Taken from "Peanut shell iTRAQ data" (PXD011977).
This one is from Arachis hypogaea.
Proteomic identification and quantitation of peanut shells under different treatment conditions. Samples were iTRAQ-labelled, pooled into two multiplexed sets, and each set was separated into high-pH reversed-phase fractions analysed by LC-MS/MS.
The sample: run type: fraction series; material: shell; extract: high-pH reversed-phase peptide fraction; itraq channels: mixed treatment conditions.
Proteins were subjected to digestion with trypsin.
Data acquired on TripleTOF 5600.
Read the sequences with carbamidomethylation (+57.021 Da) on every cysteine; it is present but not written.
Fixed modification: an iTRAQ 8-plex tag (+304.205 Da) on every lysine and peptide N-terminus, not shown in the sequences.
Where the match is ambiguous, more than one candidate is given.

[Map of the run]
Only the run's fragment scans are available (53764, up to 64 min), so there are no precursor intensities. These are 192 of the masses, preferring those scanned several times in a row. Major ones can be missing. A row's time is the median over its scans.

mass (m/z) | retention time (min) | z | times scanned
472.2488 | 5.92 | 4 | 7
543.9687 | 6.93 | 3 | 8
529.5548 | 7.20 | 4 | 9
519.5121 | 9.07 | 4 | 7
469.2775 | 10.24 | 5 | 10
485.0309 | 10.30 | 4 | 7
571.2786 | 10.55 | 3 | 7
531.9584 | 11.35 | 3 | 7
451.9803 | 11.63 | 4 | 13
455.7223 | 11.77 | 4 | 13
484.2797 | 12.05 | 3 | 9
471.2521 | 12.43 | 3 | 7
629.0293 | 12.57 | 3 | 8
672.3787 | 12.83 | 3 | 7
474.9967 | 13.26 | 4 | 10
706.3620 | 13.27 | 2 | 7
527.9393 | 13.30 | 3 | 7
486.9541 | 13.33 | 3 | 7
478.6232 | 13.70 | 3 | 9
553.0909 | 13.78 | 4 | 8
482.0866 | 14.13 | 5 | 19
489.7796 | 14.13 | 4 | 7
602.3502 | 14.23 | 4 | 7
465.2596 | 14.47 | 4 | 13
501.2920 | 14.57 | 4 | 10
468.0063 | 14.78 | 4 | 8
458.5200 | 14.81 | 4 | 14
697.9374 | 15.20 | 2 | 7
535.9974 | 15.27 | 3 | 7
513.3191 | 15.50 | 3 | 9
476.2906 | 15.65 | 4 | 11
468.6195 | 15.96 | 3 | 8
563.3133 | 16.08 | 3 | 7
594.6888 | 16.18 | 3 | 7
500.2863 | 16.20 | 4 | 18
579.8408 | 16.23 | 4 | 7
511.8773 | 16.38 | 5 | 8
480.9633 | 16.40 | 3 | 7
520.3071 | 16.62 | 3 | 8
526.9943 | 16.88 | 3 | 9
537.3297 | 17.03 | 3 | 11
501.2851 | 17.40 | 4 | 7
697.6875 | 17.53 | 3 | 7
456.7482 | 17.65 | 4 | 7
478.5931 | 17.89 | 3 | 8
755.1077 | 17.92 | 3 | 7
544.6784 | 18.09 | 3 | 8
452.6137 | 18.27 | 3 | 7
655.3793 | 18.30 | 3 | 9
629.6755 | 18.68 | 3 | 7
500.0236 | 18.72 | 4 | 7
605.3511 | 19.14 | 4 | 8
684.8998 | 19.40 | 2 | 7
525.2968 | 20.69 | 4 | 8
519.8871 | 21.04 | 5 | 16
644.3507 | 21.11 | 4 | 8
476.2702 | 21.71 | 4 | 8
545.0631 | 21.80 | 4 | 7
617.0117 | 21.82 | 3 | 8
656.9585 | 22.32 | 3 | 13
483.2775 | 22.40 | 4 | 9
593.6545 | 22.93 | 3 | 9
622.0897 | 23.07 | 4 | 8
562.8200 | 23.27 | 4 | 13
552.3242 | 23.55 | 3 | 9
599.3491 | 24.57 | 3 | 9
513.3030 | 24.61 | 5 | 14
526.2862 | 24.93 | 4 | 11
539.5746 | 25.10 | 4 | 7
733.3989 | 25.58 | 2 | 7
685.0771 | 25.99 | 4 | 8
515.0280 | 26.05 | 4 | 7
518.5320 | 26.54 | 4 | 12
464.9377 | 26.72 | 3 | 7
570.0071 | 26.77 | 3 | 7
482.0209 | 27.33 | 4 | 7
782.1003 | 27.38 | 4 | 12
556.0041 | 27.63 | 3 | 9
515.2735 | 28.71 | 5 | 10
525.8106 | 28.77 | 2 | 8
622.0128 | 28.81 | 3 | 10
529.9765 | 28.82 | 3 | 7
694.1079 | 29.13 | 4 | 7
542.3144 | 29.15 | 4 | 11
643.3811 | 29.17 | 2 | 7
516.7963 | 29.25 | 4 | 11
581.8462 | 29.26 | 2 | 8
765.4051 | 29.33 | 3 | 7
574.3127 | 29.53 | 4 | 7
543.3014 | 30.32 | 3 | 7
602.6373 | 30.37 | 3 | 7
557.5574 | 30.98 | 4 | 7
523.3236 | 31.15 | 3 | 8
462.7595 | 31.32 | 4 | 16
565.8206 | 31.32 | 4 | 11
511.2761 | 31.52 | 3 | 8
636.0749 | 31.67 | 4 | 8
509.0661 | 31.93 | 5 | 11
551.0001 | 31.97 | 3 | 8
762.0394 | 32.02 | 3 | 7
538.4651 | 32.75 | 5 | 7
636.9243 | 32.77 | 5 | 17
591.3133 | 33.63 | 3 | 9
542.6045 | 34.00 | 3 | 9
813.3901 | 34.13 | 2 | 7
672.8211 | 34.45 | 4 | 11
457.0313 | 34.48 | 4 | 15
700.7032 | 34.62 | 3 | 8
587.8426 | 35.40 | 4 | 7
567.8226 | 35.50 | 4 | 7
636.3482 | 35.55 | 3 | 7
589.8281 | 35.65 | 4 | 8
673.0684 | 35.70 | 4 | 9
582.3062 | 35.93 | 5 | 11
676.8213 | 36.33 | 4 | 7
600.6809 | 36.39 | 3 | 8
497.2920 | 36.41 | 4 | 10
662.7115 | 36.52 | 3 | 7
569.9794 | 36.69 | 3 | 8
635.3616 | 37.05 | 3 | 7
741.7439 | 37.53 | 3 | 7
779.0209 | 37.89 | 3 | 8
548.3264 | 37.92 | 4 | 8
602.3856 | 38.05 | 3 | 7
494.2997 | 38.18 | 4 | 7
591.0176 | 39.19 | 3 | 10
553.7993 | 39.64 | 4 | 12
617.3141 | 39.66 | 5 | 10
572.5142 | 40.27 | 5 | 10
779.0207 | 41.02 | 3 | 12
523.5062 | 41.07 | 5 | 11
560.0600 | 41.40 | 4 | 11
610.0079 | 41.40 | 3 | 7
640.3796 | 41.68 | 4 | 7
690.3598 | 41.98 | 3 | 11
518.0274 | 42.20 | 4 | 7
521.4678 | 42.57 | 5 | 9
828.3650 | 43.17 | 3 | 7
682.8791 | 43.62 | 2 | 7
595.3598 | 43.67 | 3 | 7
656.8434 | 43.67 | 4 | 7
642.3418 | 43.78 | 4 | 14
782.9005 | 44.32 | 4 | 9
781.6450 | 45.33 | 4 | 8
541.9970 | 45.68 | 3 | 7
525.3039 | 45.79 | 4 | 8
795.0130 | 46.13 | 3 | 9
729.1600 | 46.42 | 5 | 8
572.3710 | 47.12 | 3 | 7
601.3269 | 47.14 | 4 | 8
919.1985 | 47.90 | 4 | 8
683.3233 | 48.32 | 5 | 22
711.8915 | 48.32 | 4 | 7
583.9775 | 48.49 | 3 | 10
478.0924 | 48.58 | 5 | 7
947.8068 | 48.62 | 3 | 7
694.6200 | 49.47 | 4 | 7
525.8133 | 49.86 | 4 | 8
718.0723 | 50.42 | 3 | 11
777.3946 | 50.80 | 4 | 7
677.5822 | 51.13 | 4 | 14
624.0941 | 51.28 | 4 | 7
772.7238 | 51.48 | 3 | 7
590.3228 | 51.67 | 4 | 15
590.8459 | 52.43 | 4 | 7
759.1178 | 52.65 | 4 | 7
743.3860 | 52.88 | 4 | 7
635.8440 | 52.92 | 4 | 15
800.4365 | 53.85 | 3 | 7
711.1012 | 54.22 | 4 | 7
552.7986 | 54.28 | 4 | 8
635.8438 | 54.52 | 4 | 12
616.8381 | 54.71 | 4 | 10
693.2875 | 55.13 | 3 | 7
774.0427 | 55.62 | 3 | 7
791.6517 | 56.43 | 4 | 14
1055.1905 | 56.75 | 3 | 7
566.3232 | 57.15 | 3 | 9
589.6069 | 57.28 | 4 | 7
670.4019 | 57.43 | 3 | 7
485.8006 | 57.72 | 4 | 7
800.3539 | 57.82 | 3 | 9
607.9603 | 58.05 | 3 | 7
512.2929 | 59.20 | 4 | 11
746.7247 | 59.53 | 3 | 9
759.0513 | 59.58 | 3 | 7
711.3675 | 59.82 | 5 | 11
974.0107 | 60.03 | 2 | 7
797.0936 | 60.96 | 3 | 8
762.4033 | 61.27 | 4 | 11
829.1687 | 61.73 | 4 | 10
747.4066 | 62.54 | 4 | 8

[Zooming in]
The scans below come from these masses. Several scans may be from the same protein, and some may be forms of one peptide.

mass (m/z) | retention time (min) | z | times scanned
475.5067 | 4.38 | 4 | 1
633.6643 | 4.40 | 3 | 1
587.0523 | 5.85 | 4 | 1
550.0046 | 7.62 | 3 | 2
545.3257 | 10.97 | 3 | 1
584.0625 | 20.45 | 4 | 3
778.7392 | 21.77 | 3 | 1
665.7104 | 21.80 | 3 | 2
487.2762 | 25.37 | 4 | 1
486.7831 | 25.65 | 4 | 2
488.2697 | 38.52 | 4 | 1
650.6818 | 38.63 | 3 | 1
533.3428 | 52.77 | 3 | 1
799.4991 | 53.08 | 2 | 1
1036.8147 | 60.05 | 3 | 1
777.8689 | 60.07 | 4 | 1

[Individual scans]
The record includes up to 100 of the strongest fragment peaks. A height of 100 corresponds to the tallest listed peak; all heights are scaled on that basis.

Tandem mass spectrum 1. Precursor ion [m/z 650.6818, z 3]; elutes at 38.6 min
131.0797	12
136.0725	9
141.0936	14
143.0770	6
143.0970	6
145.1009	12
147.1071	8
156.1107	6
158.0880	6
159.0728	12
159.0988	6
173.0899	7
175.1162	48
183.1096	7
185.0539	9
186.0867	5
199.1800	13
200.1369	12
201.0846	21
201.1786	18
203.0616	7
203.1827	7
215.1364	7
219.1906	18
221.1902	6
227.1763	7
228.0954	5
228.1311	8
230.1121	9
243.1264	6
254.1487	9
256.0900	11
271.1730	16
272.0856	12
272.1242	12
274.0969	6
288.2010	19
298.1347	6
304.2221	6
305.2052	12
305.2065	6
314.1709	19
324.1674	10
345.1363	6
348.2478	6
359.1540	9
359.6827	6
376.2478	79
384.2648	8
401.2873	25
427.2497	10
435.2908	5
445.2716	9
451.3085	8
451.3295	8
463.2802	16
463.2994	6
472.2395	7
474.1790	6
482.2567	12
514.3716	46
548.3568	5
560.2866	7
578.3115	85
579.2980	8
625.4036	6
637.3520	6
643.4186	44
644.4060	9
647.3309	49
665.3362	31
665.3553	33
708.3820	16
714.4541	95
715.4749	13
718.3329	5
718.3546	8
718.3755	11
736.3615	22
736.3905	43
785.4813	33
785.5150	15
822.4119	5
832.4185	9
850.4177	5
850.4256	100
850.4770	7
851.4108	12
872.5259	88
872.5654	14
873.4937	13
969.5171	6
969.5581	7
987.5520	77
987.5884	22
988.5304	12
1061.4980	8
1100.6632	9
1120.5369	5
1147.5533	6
Fragment ions: 175.1162 = y1 | 186.0867 = int AN | 199.1800 = int LL-CO | 227.1763 = int LL | 230.1121 = int SAA | 271.1730 = y2-NH3 | 272.1242 = int AAE | 288.2010 = y2 | 314.1709 = int AEL | 359.1540 = int SAAE | 376.2478 = b1 | 384.2648 = y3-NH3 | 401.2873 = y3 | 435.2908 = a2 | 445.2716 = b2-H2O | 463.2802 = b2 | 514.3716 = y4 | 578.3115 = b3 | 625.4036 = y5-H2O | 643.4186 = y5 | 647.3309 = b4-H2O | 665.3362 = b4 | 708.3820 = a5 | 714.4541 = y6 | 718.3755 = b5-H2O | 736.3905 = b5 | 785.4813 = y7 | 832.4185 = b6-H2O | 850.4177 = b6 | 872.5259 = y8 | 969.5171 = y9-H2O | 987.5520 = y9 | 1061.4980 = b8-NH3 | 1147.5533 = b9-H2O
Sequence: ASDSANLDSAAELLIR
Estimated probability: 99%
Also possible: none
Source protein: glutamate synthase (ferredoxin) (Ahy_A06g026891, A0A445CLY7)

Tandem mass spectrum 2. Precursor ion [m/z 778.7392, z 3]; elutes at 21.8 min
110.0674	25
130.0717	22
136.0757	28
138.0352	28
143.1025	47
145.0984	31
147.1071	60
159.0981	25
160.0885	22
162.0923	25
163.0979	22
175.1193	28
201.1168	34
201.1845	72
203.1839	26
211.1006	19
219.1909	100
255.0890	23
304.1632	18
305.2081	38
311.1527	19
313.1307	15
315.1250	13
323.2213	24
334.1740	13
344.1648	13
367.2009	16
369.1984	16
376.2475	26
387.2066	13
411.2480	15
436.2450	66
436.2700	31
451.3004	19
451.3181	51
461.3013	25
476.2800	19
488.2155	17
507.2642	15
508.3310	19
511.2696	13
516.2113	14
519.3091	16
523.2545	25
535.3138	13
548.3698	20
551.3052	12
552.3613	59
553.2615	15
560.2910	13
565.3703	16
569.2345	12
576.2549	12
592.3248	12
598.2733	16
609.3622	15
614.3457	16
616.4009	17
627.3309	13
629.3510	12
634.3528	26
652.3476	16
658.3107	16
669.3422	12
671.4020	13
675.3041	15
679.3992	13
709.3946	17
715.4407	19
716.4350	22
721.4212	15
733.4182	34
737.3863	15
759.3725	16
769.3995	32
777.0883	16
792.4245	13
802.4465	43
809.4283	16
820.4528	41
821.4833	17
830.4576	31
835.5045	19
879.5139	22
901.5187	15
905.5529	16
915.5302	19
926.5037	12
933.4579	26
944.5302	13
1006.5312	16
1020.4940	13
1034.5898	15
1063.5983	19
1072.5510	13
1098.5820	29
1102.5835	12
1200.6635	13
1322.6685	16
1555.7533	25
Fragment ions: 136.0757 = immonium Y | 436.2450 = b1 | 451.3181 = y1 | 552.3613 = y2 | 627.3309 = y8-H2O^2 | 634.3528 = b3 | 715.4407 = y3 | 733.4182 = b4 | 802.4465 = b5-H2O | 820.4528 = b5 | 830.4576 = y4 | 915.5302 = b6-H2O | 926.5037 = y5-H2O | 1072.5510 = y6
Sequence: MPTVSIEQAQNN(+0.98)YTK at M+1
Estimated probability: 75%
Also possible: MPTVSIEQ(+0.98)AQNN(+0.98)YTK, probability 5%; MPTVSIEQAQN(+0.98)N(+0.98)YTK, probability 5%; something unlisted, probability 15%
Source protein: glutamate synthase (ferredoxin) (Ahy_A06g026891, A0A445CLY7)

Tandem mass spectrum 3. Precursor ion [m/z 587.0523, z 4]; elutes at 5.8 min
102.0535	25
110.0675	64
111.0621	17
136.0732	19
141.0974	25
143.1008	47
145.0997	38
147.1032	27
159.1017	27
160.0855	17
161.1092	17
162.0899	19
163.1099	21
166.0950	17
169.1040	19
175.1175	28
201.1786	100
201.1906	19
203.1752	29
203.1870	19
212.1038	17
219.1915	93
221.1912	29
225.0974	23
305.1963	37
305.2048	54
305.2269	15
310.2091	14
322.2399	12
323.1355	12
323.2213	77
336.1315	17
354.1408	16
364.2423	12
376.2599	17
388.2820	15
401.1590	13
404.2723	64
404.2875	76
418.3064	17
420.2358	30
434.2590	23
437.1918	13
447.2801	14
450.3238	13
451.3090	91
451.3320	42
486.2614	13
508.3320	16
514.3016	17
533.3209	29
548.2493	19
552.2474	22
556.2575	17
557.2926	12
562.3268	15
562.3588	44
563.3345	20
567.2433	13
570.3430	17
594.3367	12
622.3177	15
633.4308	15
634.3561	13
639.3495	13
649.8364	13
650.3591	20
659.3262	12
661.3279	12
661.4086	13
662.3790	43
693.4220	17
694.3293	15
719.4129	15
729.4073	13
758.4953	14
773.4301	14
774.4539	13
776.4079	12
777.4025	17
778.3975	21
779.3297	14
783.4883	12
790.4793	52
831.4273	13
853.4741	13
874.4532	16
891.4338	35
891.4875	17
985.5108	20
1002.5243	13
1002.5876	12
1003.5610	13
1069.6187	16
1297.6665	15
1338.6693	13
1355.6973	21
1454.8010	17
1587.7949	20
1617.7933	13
Fragment ions: 404.2875 = b1 | 533.3209 = b2 | 562.3588 = y2-NH3 | 662.3790 = b3 | 693.4220 = y3 | 776.4079 = y11-NH3^2 | 777.4025 = b4 | 790.4793 = y4 | 891.4338 = b5 | 985.5108 = y6-NH3 | 1338.6693 = y9-NH3 | 1355.6973 = y9
Sequence: VEEDNVESHPDPNQK
Estimated probability: 99%
Also possible: none
Source protein: Lon protease homolog, mitochondrial (Ahy_A09g044853, A0A445BL05)

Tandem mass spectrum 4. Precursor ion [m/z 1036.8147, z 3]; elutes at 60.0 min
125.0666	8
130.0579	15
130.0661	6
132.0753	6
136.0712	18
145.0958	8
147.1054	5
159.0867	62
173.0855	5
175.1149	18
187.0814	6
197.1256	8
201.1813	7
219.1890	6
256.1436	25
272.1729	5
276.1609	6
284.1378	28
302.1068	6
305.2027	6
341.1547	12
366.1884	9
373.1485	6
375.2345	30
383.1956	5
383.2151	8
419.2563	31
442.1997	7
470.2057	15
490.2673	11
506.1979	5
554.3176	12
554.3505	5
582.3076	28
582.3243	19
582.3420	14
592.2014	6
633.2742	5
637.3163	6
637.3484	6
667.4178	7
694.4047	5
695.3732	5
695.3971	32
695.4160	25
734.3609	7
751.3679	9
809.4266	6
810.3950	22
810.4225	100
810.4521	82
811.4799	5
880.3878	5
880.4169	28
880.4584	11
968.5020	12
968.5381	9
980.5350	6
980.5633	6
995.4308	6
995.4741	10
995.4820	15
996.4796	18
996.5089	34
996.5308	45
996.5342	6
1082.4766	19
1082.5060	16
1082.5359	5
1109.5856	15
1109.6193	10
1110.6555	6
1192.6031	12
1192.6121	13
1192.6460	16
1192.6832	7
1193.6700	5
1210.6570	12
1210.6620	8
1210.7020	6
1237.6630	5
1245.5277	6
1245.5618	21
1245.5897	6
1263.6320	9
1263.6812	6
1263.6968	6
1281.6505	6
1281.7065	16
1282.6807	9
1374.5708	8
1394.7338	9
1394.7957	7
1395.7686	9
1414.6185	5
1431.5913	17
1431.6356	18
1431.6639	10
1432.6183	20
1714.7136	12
Fragment ions: 175.1149 = y1 | 276.1609 = y2 | 373.1485 = int WGE | 375.2345 = y3 | 419.2563 = b1 | 490.2673 = y4 | 554.3176 = a2 | 582.3243 = b2 | 637.3163 = y5 | 667.4178 = a3 | 695.3971 = b3 | 734.3609 = y6-NH3 | 751.3679 = y6 | 810.4225 = b4 | 880.4169 = y7 | 968.5020 = a5 | 995.4308 = y8 | 996.5089 = b5 | 1082.4766 = y9 | 1109.5856 = b6 | 1192.6460 = b7-H2O | 1210.6570 = b7 | 1245.5277 = y10 | 1263.6812 = b8-H2O | 1281.6505 = b8 | 1374.5708 = y11 | 1394.7338 = b9 | 1431.5913 = y12 | 1714.7136 = y14
Sequence: NYLDWLTALPWGEYSDENFDVTR
Estimated probability: 99%
Also possible: none
Source protein: Lon protease homolog, mitochondrial (Ahy_A09g044853, A0A445BL05)

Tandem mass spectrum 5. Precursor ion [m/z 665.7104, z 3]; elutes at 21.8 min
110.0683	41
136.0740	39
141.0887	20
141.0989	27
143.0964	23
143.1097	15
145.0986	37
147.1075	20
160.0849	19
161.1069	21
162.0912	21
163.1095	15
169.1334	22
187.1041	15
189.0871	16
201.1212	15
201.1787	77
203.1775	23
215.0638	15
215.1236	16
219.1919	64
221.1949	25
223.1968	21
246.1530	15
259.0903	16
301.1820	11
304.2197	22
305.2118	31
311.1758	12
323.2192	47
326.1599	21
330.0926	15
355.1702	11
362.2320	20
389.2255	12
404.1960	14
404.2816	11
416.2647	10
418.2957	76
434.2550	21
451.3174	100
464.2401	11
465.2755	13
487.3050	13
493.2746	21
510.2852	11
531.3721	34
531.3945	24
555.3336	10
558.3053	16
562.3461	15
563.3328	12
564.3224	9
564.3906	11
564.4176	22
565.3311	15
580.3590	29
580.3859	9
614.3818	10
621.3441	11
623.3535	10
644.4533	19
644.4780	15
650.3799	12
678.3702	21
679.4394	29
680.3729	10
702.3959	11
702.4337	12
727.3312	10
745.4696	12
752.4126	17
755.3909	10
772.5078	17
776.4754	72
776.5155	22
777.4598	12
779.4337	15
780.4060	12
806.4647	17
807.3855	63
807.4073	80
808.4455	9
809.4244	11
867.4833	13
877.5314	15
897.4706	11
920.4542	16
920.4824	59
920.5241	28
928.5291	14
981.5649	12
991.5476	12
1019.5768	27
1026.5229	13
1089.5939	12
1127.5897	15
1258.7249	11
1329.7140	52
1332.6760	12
Fragment ions: 305.2118 = tag ion | 362.2320 = b1 | 451.3174 = y1 | 465.2755 = a2 | 493.2746 = b2 | 562.3461 = y2-H2O | 563.3328 = y2-NH3 | 564.3224 = b3 | 580.3590 = y2 | 621.3441 = b4 | 679.4394 = y3 | 776.4754 = y4 | 807.4073 = b6 | 808.4455 = y13-H2O^2 | 877.5314 = y5 | 920.4824 = b7
Sequence: GMAGGELVVTPVEK
Estimated probability: 99%
Also possible: none
Source protein: glutamate synthase (ferredoxin) (Ahy_A06g026891, A0A445CLY7)

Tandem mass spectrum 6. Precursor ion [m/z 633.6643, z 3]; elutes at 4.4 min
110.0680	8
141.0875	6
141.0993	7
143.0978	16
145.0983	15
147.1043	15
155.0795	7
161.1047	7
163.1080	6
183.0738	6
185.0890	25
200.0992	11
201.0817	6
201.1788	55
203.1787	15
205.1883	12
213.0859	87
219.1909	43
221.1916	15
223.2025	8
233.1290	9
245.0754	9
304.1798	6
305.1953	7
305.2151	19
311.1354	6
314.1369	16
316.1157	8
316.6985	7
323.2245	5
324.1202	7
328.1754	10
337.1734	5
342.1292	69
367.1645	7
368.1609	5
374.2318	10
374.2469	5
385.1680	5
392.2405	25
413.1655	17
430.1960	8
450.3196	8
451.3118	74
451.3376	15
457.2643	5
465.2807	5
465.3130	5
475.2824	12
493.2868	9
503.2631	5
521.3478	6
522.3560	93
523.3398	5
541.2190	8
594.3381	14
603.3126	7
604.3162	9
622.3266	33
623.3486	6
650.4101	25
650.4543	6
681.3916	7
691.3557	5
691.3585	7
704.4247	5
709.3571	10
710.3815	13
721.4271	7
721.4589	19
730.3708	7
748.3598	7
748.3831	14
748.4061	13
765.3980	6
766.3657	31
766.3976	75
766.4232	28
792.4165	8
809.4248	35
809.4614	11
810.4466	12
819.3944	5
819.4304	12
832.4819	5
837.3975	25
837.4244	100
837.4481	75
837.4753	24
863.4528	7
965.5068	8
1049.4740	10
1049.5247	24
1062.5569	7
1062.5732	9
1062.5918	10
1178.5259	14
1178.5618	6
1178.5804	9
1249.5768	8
Fragment ions: 342.1292 = int PDE | 392.2405 = b1 | 413.1655 = int APDE | 451.3118 = y1 | 475.2824 = b2-H2O | 493.2868 = b2 | 522.3560 = y2 | 541.2190 = int PDEAQ | 594.3381 = a3 | 604.3162 = b3-H2O | 622.3266 = b3 | 650.4101 = y3 | 691.3557 = b4-H2O | 704.4247 = y4-NH3 | 709.3571 = b4 | 721.4589 = y4 | 748.3831 = b5-H2O | 766.3976 = b5 | 809.4248 = a6 | 819.4304 = b6-H2O | 832.4819 = y5-H2O | 837.4244 = b6 | 965.5068 = y6 | 1049.5247 = b8 | 1062.5732 = y7 | 1178.5618 = b9 | 1249.5768 = b10
Sequence: STESGAPDEAQAK
Estimated probability: 99%
Also possible: none
Source protein: Lon protease homolog, mitochondrial (Ahy_A09g044853, A0A445BL05)

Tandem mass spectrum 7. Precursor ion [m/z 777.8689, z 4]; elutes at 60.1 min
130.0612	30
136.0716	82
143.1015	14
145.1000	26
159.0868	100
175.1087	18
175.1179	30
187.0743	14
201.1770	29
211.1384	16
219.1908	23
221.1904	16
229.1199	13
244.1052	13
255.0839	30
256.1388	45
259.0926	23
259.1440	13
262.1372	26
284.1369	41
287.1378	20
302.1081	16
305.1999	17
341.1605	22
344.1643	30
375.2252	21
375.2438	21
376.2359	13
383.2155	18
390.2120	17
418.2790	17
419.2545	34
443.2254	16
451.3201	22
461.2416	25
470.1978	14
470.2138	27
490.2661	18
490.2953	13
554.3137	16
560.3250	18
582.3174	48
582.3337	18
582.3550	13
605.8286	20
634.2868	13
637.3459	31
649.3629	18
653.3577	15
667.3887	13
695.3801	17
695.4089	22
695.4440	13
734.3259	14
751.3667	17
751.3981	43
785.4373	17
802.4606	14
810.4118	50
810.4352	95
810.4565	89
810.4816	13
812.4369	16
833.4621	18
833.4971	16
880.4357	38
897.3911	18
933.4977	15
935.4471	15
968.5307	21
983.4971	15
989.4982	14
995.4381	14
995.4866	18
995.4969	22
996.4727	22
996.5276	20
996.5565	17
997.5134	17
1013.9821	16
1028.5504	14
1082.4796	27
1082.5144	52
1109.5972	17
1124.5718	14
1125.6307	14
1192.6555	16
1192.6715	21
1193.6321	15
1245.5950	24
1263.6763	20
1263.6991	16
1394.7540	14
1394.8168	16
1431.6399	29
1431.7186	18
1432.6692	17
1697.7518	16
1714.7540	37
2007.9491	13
The same neutral mass as scan 4, at another charge and at about the same time. The peaks in common include scan 4's b5, b6, b9, y1, y4, y6, y8 and y9.
Fragment ions: 175.1179 = y1 | 259.1440 = y2-NH3 | 419.2545 = b1 | 490.2661 = y4 | 554.3137 = a2 | 582.3174 = b2 | 695.4089 = b3 | 751.3667 = y6 | 810.4352 = b4 | 995.4381 = y8 | 996.5276 = b5 | 1082.4796 = y9 | 1109.5972 = b6 | 1193.6321 = b7-NH3 | 1263.6763 = b8-H2O | 1394.7540 = b9 | 1714.7540 = y14
Sequence: NYLDWLTALPWGEYSDENFDVTR
Estimated probability: 99%
Also possible: none
Source protein: Lon protease homolog, mitochondrial (Ahy_A09g044853, A0A445BL05)

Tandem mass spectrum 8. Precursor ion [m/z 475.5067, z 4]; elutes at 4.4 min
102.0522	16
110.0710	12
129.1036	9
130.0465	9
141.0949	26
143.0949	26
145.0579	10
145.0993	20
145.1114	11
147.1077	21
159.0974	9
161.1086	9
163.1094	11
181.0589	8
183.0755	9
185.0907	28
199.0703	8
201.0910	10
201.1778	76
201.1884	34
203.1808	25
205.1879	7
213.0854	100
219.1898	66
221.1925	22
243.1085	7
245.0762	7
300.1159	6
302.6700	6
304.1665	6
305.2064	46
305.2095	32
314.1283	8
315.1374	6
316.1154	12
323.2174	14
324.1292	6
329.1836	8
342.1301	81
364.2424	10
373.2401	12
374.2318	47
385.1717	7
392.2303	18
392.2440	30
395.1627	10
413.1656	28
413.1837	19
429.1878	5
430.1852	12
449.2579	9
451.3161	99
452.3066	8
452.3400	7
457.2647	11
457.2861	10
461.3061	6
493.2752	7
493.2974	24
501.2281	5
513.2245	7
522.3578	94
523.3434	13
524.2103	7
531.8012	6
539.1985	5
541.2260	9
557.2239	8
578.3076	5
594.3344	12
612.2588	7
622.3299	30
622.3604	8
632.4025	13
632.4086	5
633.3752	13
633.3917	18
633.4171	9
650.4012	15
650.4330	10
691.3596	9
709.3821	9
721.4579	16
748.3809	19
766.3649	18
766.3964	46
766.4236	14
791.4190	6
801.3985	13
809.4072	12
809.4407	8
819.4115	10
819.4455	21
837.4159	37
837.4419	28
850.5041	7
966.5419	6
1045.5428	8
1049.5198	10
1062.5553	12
The same neutral mass as scan 6, in a different charge state and at about the same time. Recurring here: scan 6's b5, b6, b8, y1, y2, y3, y4 and y7.
Fragment ions: 316.1154 = int DEA | 342.1301 = int PDE | 392.2440 = b1 | 413.1656 = int APDE | 451.3161 = y1 | 493.2974 = b2 | 522.3578 = y2 | 541.2260 = int PDEAQ | 594.3344 = a3 | 612.2588 = int PDEAQA | 622.3299 = b3 | 632.4025 = y3-H2O | 633.3917 = y3-NH3 | 650.4012 = y3 | 691.3596 = b4-H2O | 721.4579 = y4 | 748.3809 = b5-H2O | 766.3964 = b5 | 819.4115 = b6-H2O | 837.4159 = b6 | 850.5041 = y5 | 1045.5428 = y7-NH3 | 1049.5198 = b8 | 1062.5553 = y7
Sequence: STESGAPDEAQAK
Estimated probability: 99%
Also possible: none
Source protein: Lon protease homolog, mitochondrial (Ahy_A09g044853, A0A445BL05)

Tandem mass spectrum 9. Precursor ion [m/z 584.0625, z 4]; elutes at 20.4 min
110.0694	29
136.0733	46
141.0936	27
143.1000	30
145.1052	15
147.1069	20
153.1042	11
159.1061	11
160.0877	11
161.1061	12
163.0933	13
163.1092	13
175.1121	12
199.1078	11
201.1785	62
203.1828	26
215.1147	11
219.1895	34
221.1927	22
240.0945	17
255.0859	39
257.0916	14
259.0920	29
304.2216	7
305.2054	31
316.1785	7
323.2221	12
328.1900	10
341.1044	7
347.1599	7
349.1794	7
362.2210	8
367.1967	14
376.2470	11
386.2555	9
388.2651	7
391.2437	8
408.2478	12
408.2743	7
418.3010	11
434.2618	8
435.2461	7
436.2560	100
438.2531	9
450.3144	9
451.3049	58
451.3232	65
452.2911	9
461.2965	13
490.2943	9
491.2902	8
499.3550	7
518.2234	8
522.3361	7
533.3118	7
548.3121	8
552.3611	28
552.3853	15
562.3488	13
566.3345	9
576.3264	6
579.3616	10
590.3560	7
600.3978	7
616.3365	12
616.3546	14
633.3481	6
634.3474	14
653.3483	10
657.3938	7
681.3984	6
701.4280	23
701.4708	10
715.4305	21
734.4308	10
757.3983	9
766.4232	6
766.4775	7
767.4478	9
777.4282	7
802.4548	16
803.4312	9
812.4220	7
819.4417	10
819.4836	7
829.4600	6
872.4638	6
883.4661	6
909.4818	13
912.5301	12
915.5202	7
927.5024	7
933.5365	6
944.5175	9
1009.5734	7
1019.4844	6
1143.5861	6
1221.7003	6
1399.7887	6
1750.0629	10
Fragment ions: 136.0733 = immonium Y | 436.2560 = b1 | 451.3232 = y1 | 533.3118 = b2 | 552.3611 = y2 | 616.3365 = b3-H2O | 634.3474 = b3 | 715.4305 = y3 | 802.4548 = b5-H2O | 829.4600 = y4 | 915.5202 = b6-H2O | 933.5365 = b6
Sequence: MPTVSIEQAQNNYTK at M+1
Estimated probability: 50%
Also possible: MPTVSIEQAQN(+0.98)NYTK, probability 20%; MPTVSIEQAQ(+0.98)NNYTK, probability 10%; MPTVSIEQAQNN(+0.98)YTK, probability 5%; something unlisted, probability 15%
Source protein: glutamate synthase (ferredoxin) (Ahy_A06g026891, A0A445CLY7)

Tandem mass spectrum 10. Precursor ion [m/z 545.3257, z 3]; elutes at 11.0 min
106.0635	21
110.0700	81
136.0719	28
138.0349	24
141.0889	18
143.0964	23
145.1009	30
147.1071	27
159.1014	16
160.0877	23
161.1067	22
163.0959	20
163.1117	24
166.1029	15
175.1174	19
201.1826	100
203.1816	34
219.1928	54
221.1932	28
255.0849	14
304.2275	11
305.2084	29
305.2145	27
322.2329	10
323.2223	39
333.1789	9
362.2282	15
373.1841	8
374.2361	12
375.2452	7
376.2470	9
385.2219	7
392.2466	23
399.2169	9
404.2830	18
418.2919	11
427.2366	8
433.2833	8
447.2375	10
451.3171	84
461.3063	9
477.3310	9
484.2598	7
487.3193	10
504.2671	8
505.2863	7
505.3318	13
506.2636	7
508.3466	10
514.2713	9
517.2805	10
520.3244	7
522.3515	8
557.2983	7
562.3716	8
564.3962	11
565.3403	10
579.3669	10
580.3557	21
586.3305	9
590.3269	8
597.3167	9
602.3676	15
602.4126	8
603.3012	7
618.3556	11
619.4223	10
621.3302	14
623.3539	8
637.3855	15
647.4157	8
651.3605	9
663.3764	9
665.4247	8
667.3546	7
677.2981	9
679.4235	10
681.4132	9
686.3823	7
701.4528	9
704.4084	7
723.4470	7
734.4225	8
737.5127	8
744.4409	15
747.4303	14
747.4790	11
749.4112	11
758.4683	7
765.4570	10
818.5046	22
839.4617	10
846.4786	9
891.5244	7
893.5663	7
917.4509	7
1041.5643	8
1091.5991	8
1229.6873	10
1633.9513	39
Fragment ions: 110.0700 = immonium H | 305.2145 = tag ion | 392.2466 = b1 | 451.3171 = y1 | 477.3310 = a2 | 487.3193 = b2-H2O | 505.3318 = b2 | 565.3403 = y7^2 | 580.3557 = y2 | 679.4235 = y3 | 818.5046 = b5
Sequence: SLIEAHVEK
Estimated probability: 99%
Also possible: none
Source protein: glutamate synthase (ferredoxin) (Ahy_A06g026891, A0A445CLY7)

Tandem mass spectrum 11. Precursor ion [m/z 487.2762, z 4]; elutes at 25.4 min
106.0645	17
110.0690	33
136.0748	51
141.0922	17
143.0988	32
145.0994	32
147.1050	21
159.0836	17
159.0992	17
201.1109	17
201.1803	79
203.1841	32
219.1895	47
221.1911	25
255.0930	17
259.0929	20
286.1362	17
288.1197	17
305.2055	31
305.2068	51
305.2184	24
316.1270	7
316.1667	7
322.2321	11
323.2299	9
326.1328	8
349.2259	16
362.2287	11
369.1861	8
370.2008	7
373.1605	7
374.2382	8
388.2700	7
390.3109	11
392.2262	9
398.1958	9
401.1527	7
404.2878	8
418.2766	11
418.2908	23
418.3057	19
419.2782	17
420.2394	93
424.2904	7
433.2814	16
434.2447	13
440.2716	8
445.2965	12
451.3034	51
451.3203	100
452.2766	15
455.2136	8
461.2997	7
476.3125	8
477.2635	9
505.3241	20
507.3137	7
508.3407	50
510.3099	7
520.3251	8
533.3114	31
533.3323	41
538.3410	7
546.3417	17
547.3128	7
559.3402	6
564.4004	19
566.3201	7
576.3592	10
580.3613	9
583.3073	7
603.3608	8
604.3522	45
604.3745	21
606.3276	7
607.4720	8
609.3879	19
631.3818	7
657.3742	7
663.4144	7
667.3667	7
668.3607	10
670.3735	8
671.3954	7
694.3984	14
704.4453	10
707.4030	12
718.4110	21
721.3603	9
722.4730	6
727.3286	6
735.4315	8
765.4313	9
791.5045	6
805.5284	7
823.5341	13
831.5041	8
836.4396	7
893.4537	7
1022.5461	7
Fragment ions: 288.1197 = int TGE | 316.1667 = int LAM | 420.2394 = b1 | 451.3203 = y1 | 505.3241 = a2 | 508.3407 = y2 | 533.3323 = b2 | 576.3592 = a3 | 604.3522 = b3 | 609.3879 = y3 | 722.4730 = y4 | 823.5341 = y5 | 836.4396 = b5 | 893.4537 = b6
Sequence: DLAMTGEVTLTGK at M+2
Estimated probability: 99%
Also possible: none
Source protein: Lon protease homolog, mitochondrial (Ahy_A09g044853, A0A445BL05)

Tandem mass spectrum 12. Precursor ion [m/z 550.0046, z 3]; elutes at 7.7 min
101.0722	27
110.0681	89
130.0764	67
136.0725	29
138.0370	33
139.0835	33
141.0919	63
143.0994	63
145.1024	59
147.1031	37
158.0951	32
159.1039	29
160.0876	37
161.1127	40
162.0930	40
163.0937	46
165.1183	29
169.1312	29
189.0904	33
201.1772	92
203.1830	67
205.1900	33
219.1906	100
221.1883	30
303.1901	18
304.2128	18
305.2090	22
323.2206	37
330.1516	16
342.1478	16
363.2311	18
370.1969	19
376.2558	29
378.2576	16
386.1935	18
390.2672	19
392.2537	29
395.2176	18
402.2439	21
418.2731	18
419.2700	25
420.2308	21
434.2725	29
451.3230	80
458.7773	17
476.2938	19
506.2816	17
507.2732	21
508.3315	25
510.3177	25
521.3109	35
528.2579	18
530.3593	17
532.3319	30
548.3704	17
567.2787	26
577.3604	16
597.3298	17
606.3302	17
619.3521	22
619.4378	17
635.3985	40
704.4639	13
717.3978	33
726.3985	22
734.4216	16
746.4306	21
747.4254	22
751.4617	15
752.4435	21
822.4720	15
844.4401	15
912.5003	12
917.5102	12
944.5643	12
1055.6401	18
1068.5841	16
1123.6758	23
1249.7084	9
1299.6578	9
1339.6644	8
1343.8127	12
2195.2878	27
Fragment ions: 304.2128 = y3^2 | 392.2537 = b1 | 451.3230 = y1 | 507.2732 = b2 | 508.3315 = y2 | 521.3109 = b7^2 | 635.3985 = a3 | 704.4639 = y4 | 717.3978 = b4-NH3 | 734.4216 = b4 | 944.5643 = b6 | 1123.6758 = b8-NH3
Sequence: SDRAPIPVGK
Estimated probability: 90%
Also possible: none
Source protein: glutamate synthase (ferredoxin) (Ahy_A06g026891, A0A445CLY7)

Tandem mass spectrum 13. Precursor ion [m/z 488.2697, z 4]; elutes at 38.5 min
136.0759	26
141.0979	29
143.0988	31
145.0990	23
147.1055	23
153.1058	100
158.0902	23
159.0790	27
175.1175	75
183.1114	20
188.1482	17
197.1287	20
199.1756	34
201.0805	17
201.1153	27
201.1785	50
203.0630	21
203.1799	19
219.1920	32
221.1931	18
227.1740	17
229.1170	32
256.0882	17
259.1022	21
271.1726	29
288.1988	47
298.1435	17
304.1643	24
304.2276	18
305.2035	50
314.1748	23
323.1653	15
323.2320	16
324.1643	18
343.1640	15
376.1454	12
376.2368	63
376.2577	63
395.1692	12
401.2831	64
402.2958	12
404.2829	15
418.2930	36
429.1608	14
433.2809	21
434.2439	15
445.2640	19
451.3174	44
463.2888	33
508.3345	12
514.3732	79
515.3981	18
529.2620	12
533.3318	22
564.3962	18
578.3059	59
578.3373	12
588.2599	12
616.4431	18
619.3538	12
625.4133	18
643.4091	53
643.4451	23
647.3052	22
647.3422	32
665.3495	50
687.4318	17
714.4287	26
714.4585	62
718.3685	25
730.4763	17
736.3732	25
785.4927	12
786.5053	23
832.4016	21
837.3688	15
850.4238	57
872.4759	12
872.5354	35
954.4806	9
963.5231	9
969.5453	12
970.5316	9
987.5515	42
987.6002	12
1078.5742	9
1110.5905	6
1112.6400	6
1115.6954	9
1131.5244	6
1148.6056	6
The same neutral mass as scan 1, in a different charge state and at about the same time. Shared peaks include that scan's y2, y3, y4, y5, y6, y7, y8 and y9.
Fragment ions: 158.0902 = y1-NH3 | 175.1175 = y1 | 271.1726 = y2-NH3 | 288.1988 = y2 | 314.1748 = int AEL | 343.1640 = int NLD | 401.2831 = y3 | 445.2640 = b2-H2O | 463.2888 = b2 | 514.3732 = y4 | 578.3059 = b3 | 625.4133 = y5-H2O | 643.4091 = y5 | 647.3422 = b4-H2O | 665.3495 = b4 | 714.4585 = y6 | 718.3685 = b5-H2O | 736.3732 = b5 | 785.4927 = y7 | 832.4016 = b6-H2O | 850.4238 = b6 | 872.5354 = y8 | 963.5231 = b7 | 969.5453 = y9-H2O | 970.5316 = y9-NH3 | 987.5515 = y9
Sequence: ASDSANLDSAAELLIR
Estimated probability: 99%
Also possible: none
Source protein: glutamate synthase (ferredoxin) (Ahy_A06g026891, A0A445CLY7)

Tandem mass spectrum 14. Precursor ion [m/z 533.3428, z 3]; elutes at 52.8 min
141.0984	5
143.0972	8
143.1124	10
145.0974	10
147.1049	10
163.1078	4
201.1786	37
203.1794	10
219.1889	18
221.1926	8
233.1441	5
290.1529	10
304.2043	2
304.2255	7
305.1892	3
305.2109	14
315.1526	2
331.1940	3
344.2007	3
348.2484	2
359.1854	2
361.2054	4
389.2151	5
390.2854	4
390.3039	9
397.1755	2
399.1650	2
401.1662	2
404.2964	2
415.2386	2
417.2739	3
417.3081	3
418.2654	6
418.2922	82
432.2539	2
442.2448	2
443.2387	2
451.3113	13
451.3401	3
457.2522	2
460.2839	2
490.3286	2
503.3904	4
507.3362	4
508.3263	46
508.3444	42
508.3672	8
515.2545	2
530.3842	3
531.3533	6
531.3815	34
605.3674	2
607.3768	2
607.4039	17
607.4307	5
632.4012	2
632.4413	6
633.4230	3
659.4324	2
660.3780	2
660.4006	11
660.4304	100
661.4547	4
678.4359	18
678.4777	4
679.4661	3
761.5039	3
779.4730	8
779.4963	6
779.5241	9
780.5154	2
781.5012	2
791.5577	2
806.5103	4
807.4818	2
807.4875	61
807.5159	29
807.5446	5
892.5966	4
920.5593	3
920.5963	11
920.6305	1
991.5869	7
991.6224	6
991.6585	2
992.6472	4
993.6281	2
Fragment ions: 304.2043 = y3^2 | 305.2109 = tag ion | 390.3039 = a1 | 418.2922 = b1 | 451.3113 = y1 | 490.3286 = y2-H2O | 503.3904 = a2 | 508.3444 = y2 | 531.3815 = b2 | 607.4039 = y3 | 660.4304 = b3 | 678.4359 = y4 | 779.4963 = a4 | 807.4875 = b4 | 920.5593 = b5 | 991.6224 = b6
Sequence: ILEFIAVGK
Estimated probability: 99%
Also possible: none
Source protein: Lon protease homolog, mitochondrial (Ahy_A09g044853, A0A445BL05)

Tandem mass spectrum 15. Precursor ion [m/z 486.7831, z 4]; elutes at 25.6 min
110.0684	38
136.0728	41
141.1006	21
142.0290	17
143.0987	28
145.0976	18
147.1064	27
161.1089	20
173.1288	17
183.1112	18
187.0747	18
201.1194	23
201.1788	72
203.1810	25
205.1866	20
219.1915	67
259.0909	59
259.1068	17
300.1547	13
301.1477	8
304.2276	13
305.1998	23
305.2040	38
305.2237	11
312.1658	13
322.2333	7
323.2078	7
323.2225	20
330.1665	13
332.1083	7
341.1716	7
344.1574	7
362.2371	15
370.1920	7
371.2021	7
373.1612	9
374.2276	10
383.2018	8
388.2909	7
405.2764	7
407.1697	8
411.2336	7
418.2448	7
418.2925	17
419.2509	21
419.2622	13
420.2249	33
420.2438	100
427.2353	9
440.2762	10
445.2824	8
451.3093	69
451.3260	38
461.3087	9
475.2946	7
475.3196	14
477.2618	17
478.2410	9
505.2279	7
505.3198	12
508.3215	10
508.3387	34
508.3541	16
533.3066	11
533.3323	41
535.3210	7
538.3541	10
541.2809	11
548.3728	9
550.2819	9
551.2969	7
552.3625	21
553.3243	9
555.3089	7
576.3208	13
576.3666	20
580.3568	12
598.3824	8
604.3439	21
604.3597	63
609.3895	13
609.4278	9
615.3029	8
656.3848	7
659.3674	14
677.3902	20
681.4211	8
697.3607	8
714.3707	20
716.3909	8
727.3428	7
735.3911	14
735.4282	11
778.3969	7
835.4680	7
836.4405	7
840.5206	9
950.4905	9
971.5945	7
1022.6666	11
Fragment ions: 305.1998 = y3^2 | 330.1665 = int EVT | 420.2438 = b1 | 451.3260 = y1 | 505.3198 = a2 | 508.3387 = y2 | 533.3323 = b2 | 576.3666 = a3 | 604.3597 = b3 | 609.3895 = y3 | 735.3911 = b4 | 836.4405 = b5
Sequence: DLAMTGEVTLTGK
Estimated probability: 99%
Also possible: none
Source protein: Lon protease homolog, mitochondrial (Ahy_A09g044853, A0A445BL05)

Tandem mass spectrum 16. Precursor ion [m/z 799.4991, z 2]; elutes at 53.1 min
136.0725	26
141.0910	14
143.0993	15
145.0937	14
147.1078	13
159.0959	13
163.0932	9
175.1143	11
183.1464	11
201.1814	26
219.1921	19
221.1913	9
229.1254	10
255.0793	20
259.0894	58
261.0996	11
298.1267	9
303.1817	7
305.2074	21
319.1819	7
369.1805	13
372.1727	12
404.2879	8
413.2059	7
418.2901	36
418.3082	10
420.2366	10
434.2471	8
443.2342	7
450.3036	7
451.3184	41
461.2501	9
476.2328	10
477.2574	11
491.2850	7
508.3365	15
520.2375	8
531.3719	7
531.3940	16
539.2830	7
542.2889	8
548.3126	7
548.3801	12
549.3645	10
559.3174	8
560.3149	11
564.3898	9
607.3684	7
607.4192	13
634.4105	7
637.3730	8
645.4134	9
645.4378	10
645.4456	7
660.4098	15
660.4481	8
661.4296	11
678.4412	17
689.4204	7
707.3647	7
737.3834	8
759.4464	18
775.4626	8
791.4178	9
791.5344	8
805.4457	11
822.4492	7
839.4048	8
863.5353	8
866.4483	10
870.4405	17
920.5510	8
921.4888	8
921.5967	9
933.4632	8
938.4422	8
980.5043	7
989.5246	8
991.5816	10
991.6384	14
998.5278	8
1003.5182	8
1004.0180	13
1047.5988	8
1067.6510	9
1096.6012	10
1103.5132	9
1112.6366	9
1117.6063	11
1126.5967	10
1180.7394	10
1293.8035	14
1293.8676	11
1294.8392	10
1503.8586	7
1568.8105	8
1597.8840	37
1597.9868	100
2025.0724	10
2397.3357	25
The same neutral mass as scan 14, in a different charge state and at about the same time. Shared peaks include that scan's b1, b2, y1, y2 and y4.
Fragment ions: 418.2901 = b1 | 451.3184 = y1 | 508.3365 = y2 | 531.3719 = b2 | 607.4192 = y3 | 661.4296 = y4-NH3 | 678.4412 = y4 | 791.5344 = y5 | 1067.6510 = y7 | 1180.7394 = y8
Sequence: ILEFIAVGK
Estimated probability: 90%
Also possible: none
Source protein: Lon protease homolog, mitochondrial (Ahy_A09g044853, A0A445BL05)

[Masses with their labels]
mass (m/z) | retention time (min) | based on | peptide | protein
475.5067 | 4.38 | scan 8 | STESGAPDEAQAK | Lon protease homolog, mitochondrial (A0A445BL05)
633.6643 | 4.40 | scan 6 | STESGAPDEAQAK | Lon protease homolog, mitochondrial (A0A445BL05)
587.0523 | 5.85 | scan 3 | VEEDNVESHPDPNQK | Lon protease homolog, mitochondrial (A0A445BL05)
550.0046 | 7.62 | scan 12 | SDRAPIPVGK | glutamate synthase (ferredoxin) (A0A445CLY7)
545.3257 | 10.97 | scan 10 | SLIEAHVEK | glutamate synthase (ferredoxin) (A0A445CLY7)
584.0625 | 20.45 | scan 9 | MPTVSIEQAQNNYTK at M+1 (modification uncertain) | glutamate synthase (ferredoxin) (A0A445CLY7)
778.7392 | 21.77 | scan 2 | MPTVSIEQAQNN(+0.98)YTK at M+1 (modification uncertain) | glutamate synthase (ferredoxin) (A0A445CLY7)
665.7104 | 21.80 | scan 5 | GMAGGELVVTPVEK | glutamate synthase (ferredoxin) (A0A445CLY7)
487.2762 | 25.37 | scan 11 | DLAMTGEVTLTGK at M+2 | Lon protease homolog, mitochondrial (A0A445BL05)
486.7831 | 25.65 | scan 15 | DLAMTGEVTLTGK | Lon protease homolog, mitochondrial (A0A445BL05)
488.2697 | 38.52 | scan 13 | ASDSANLDSAAELLIR | glutamate synthase (ferredoxin) (A0A445CLY7)
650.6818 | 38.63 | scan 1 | ASDSANLDSAAELLIR | glutamate synthase (ferredoxin) (A0A445CLY7)
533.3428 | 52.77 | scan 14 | ILEFIAVGK | Lon protease homolog, mitochondrial (A0A445BL05)
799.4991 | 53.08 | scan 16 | ILEFIAVGK | Lon protease homolog, mitochondrial (A0A445BL05)
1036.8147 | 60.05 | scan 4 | NYLDWLTALPWGEYSDENFDVTR | Lon protease homolog, mitochondrial (A0A445BL05)
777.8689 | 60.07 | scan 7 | NYLDWLTALPWGEYSDENFDVTR | Lon protease homolog, mitochondrial (A0A445BL05)

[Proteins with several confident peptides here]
- Scans 1, 2, 5, 9, 10, 12 and 13: 5 peptides of glutamate synthase (ferredoxin) (Ahy_A06g026891, A0A445CLY7). These scans cover residues 380-395, 804-818, 954-963, 1439-1452 and 1566-1574 of its 1627 residues.
- Scans 3, 4, 6, 7, 8, 11, 14, 15 and 16: 5 peptides of Lon protease homolog, mitochondrial (Ahy_A09g044853, A0A445BL05). These scans cover residues 79-91, 412-434, 453-461, 700-714 and 910-922 of its 995 residues.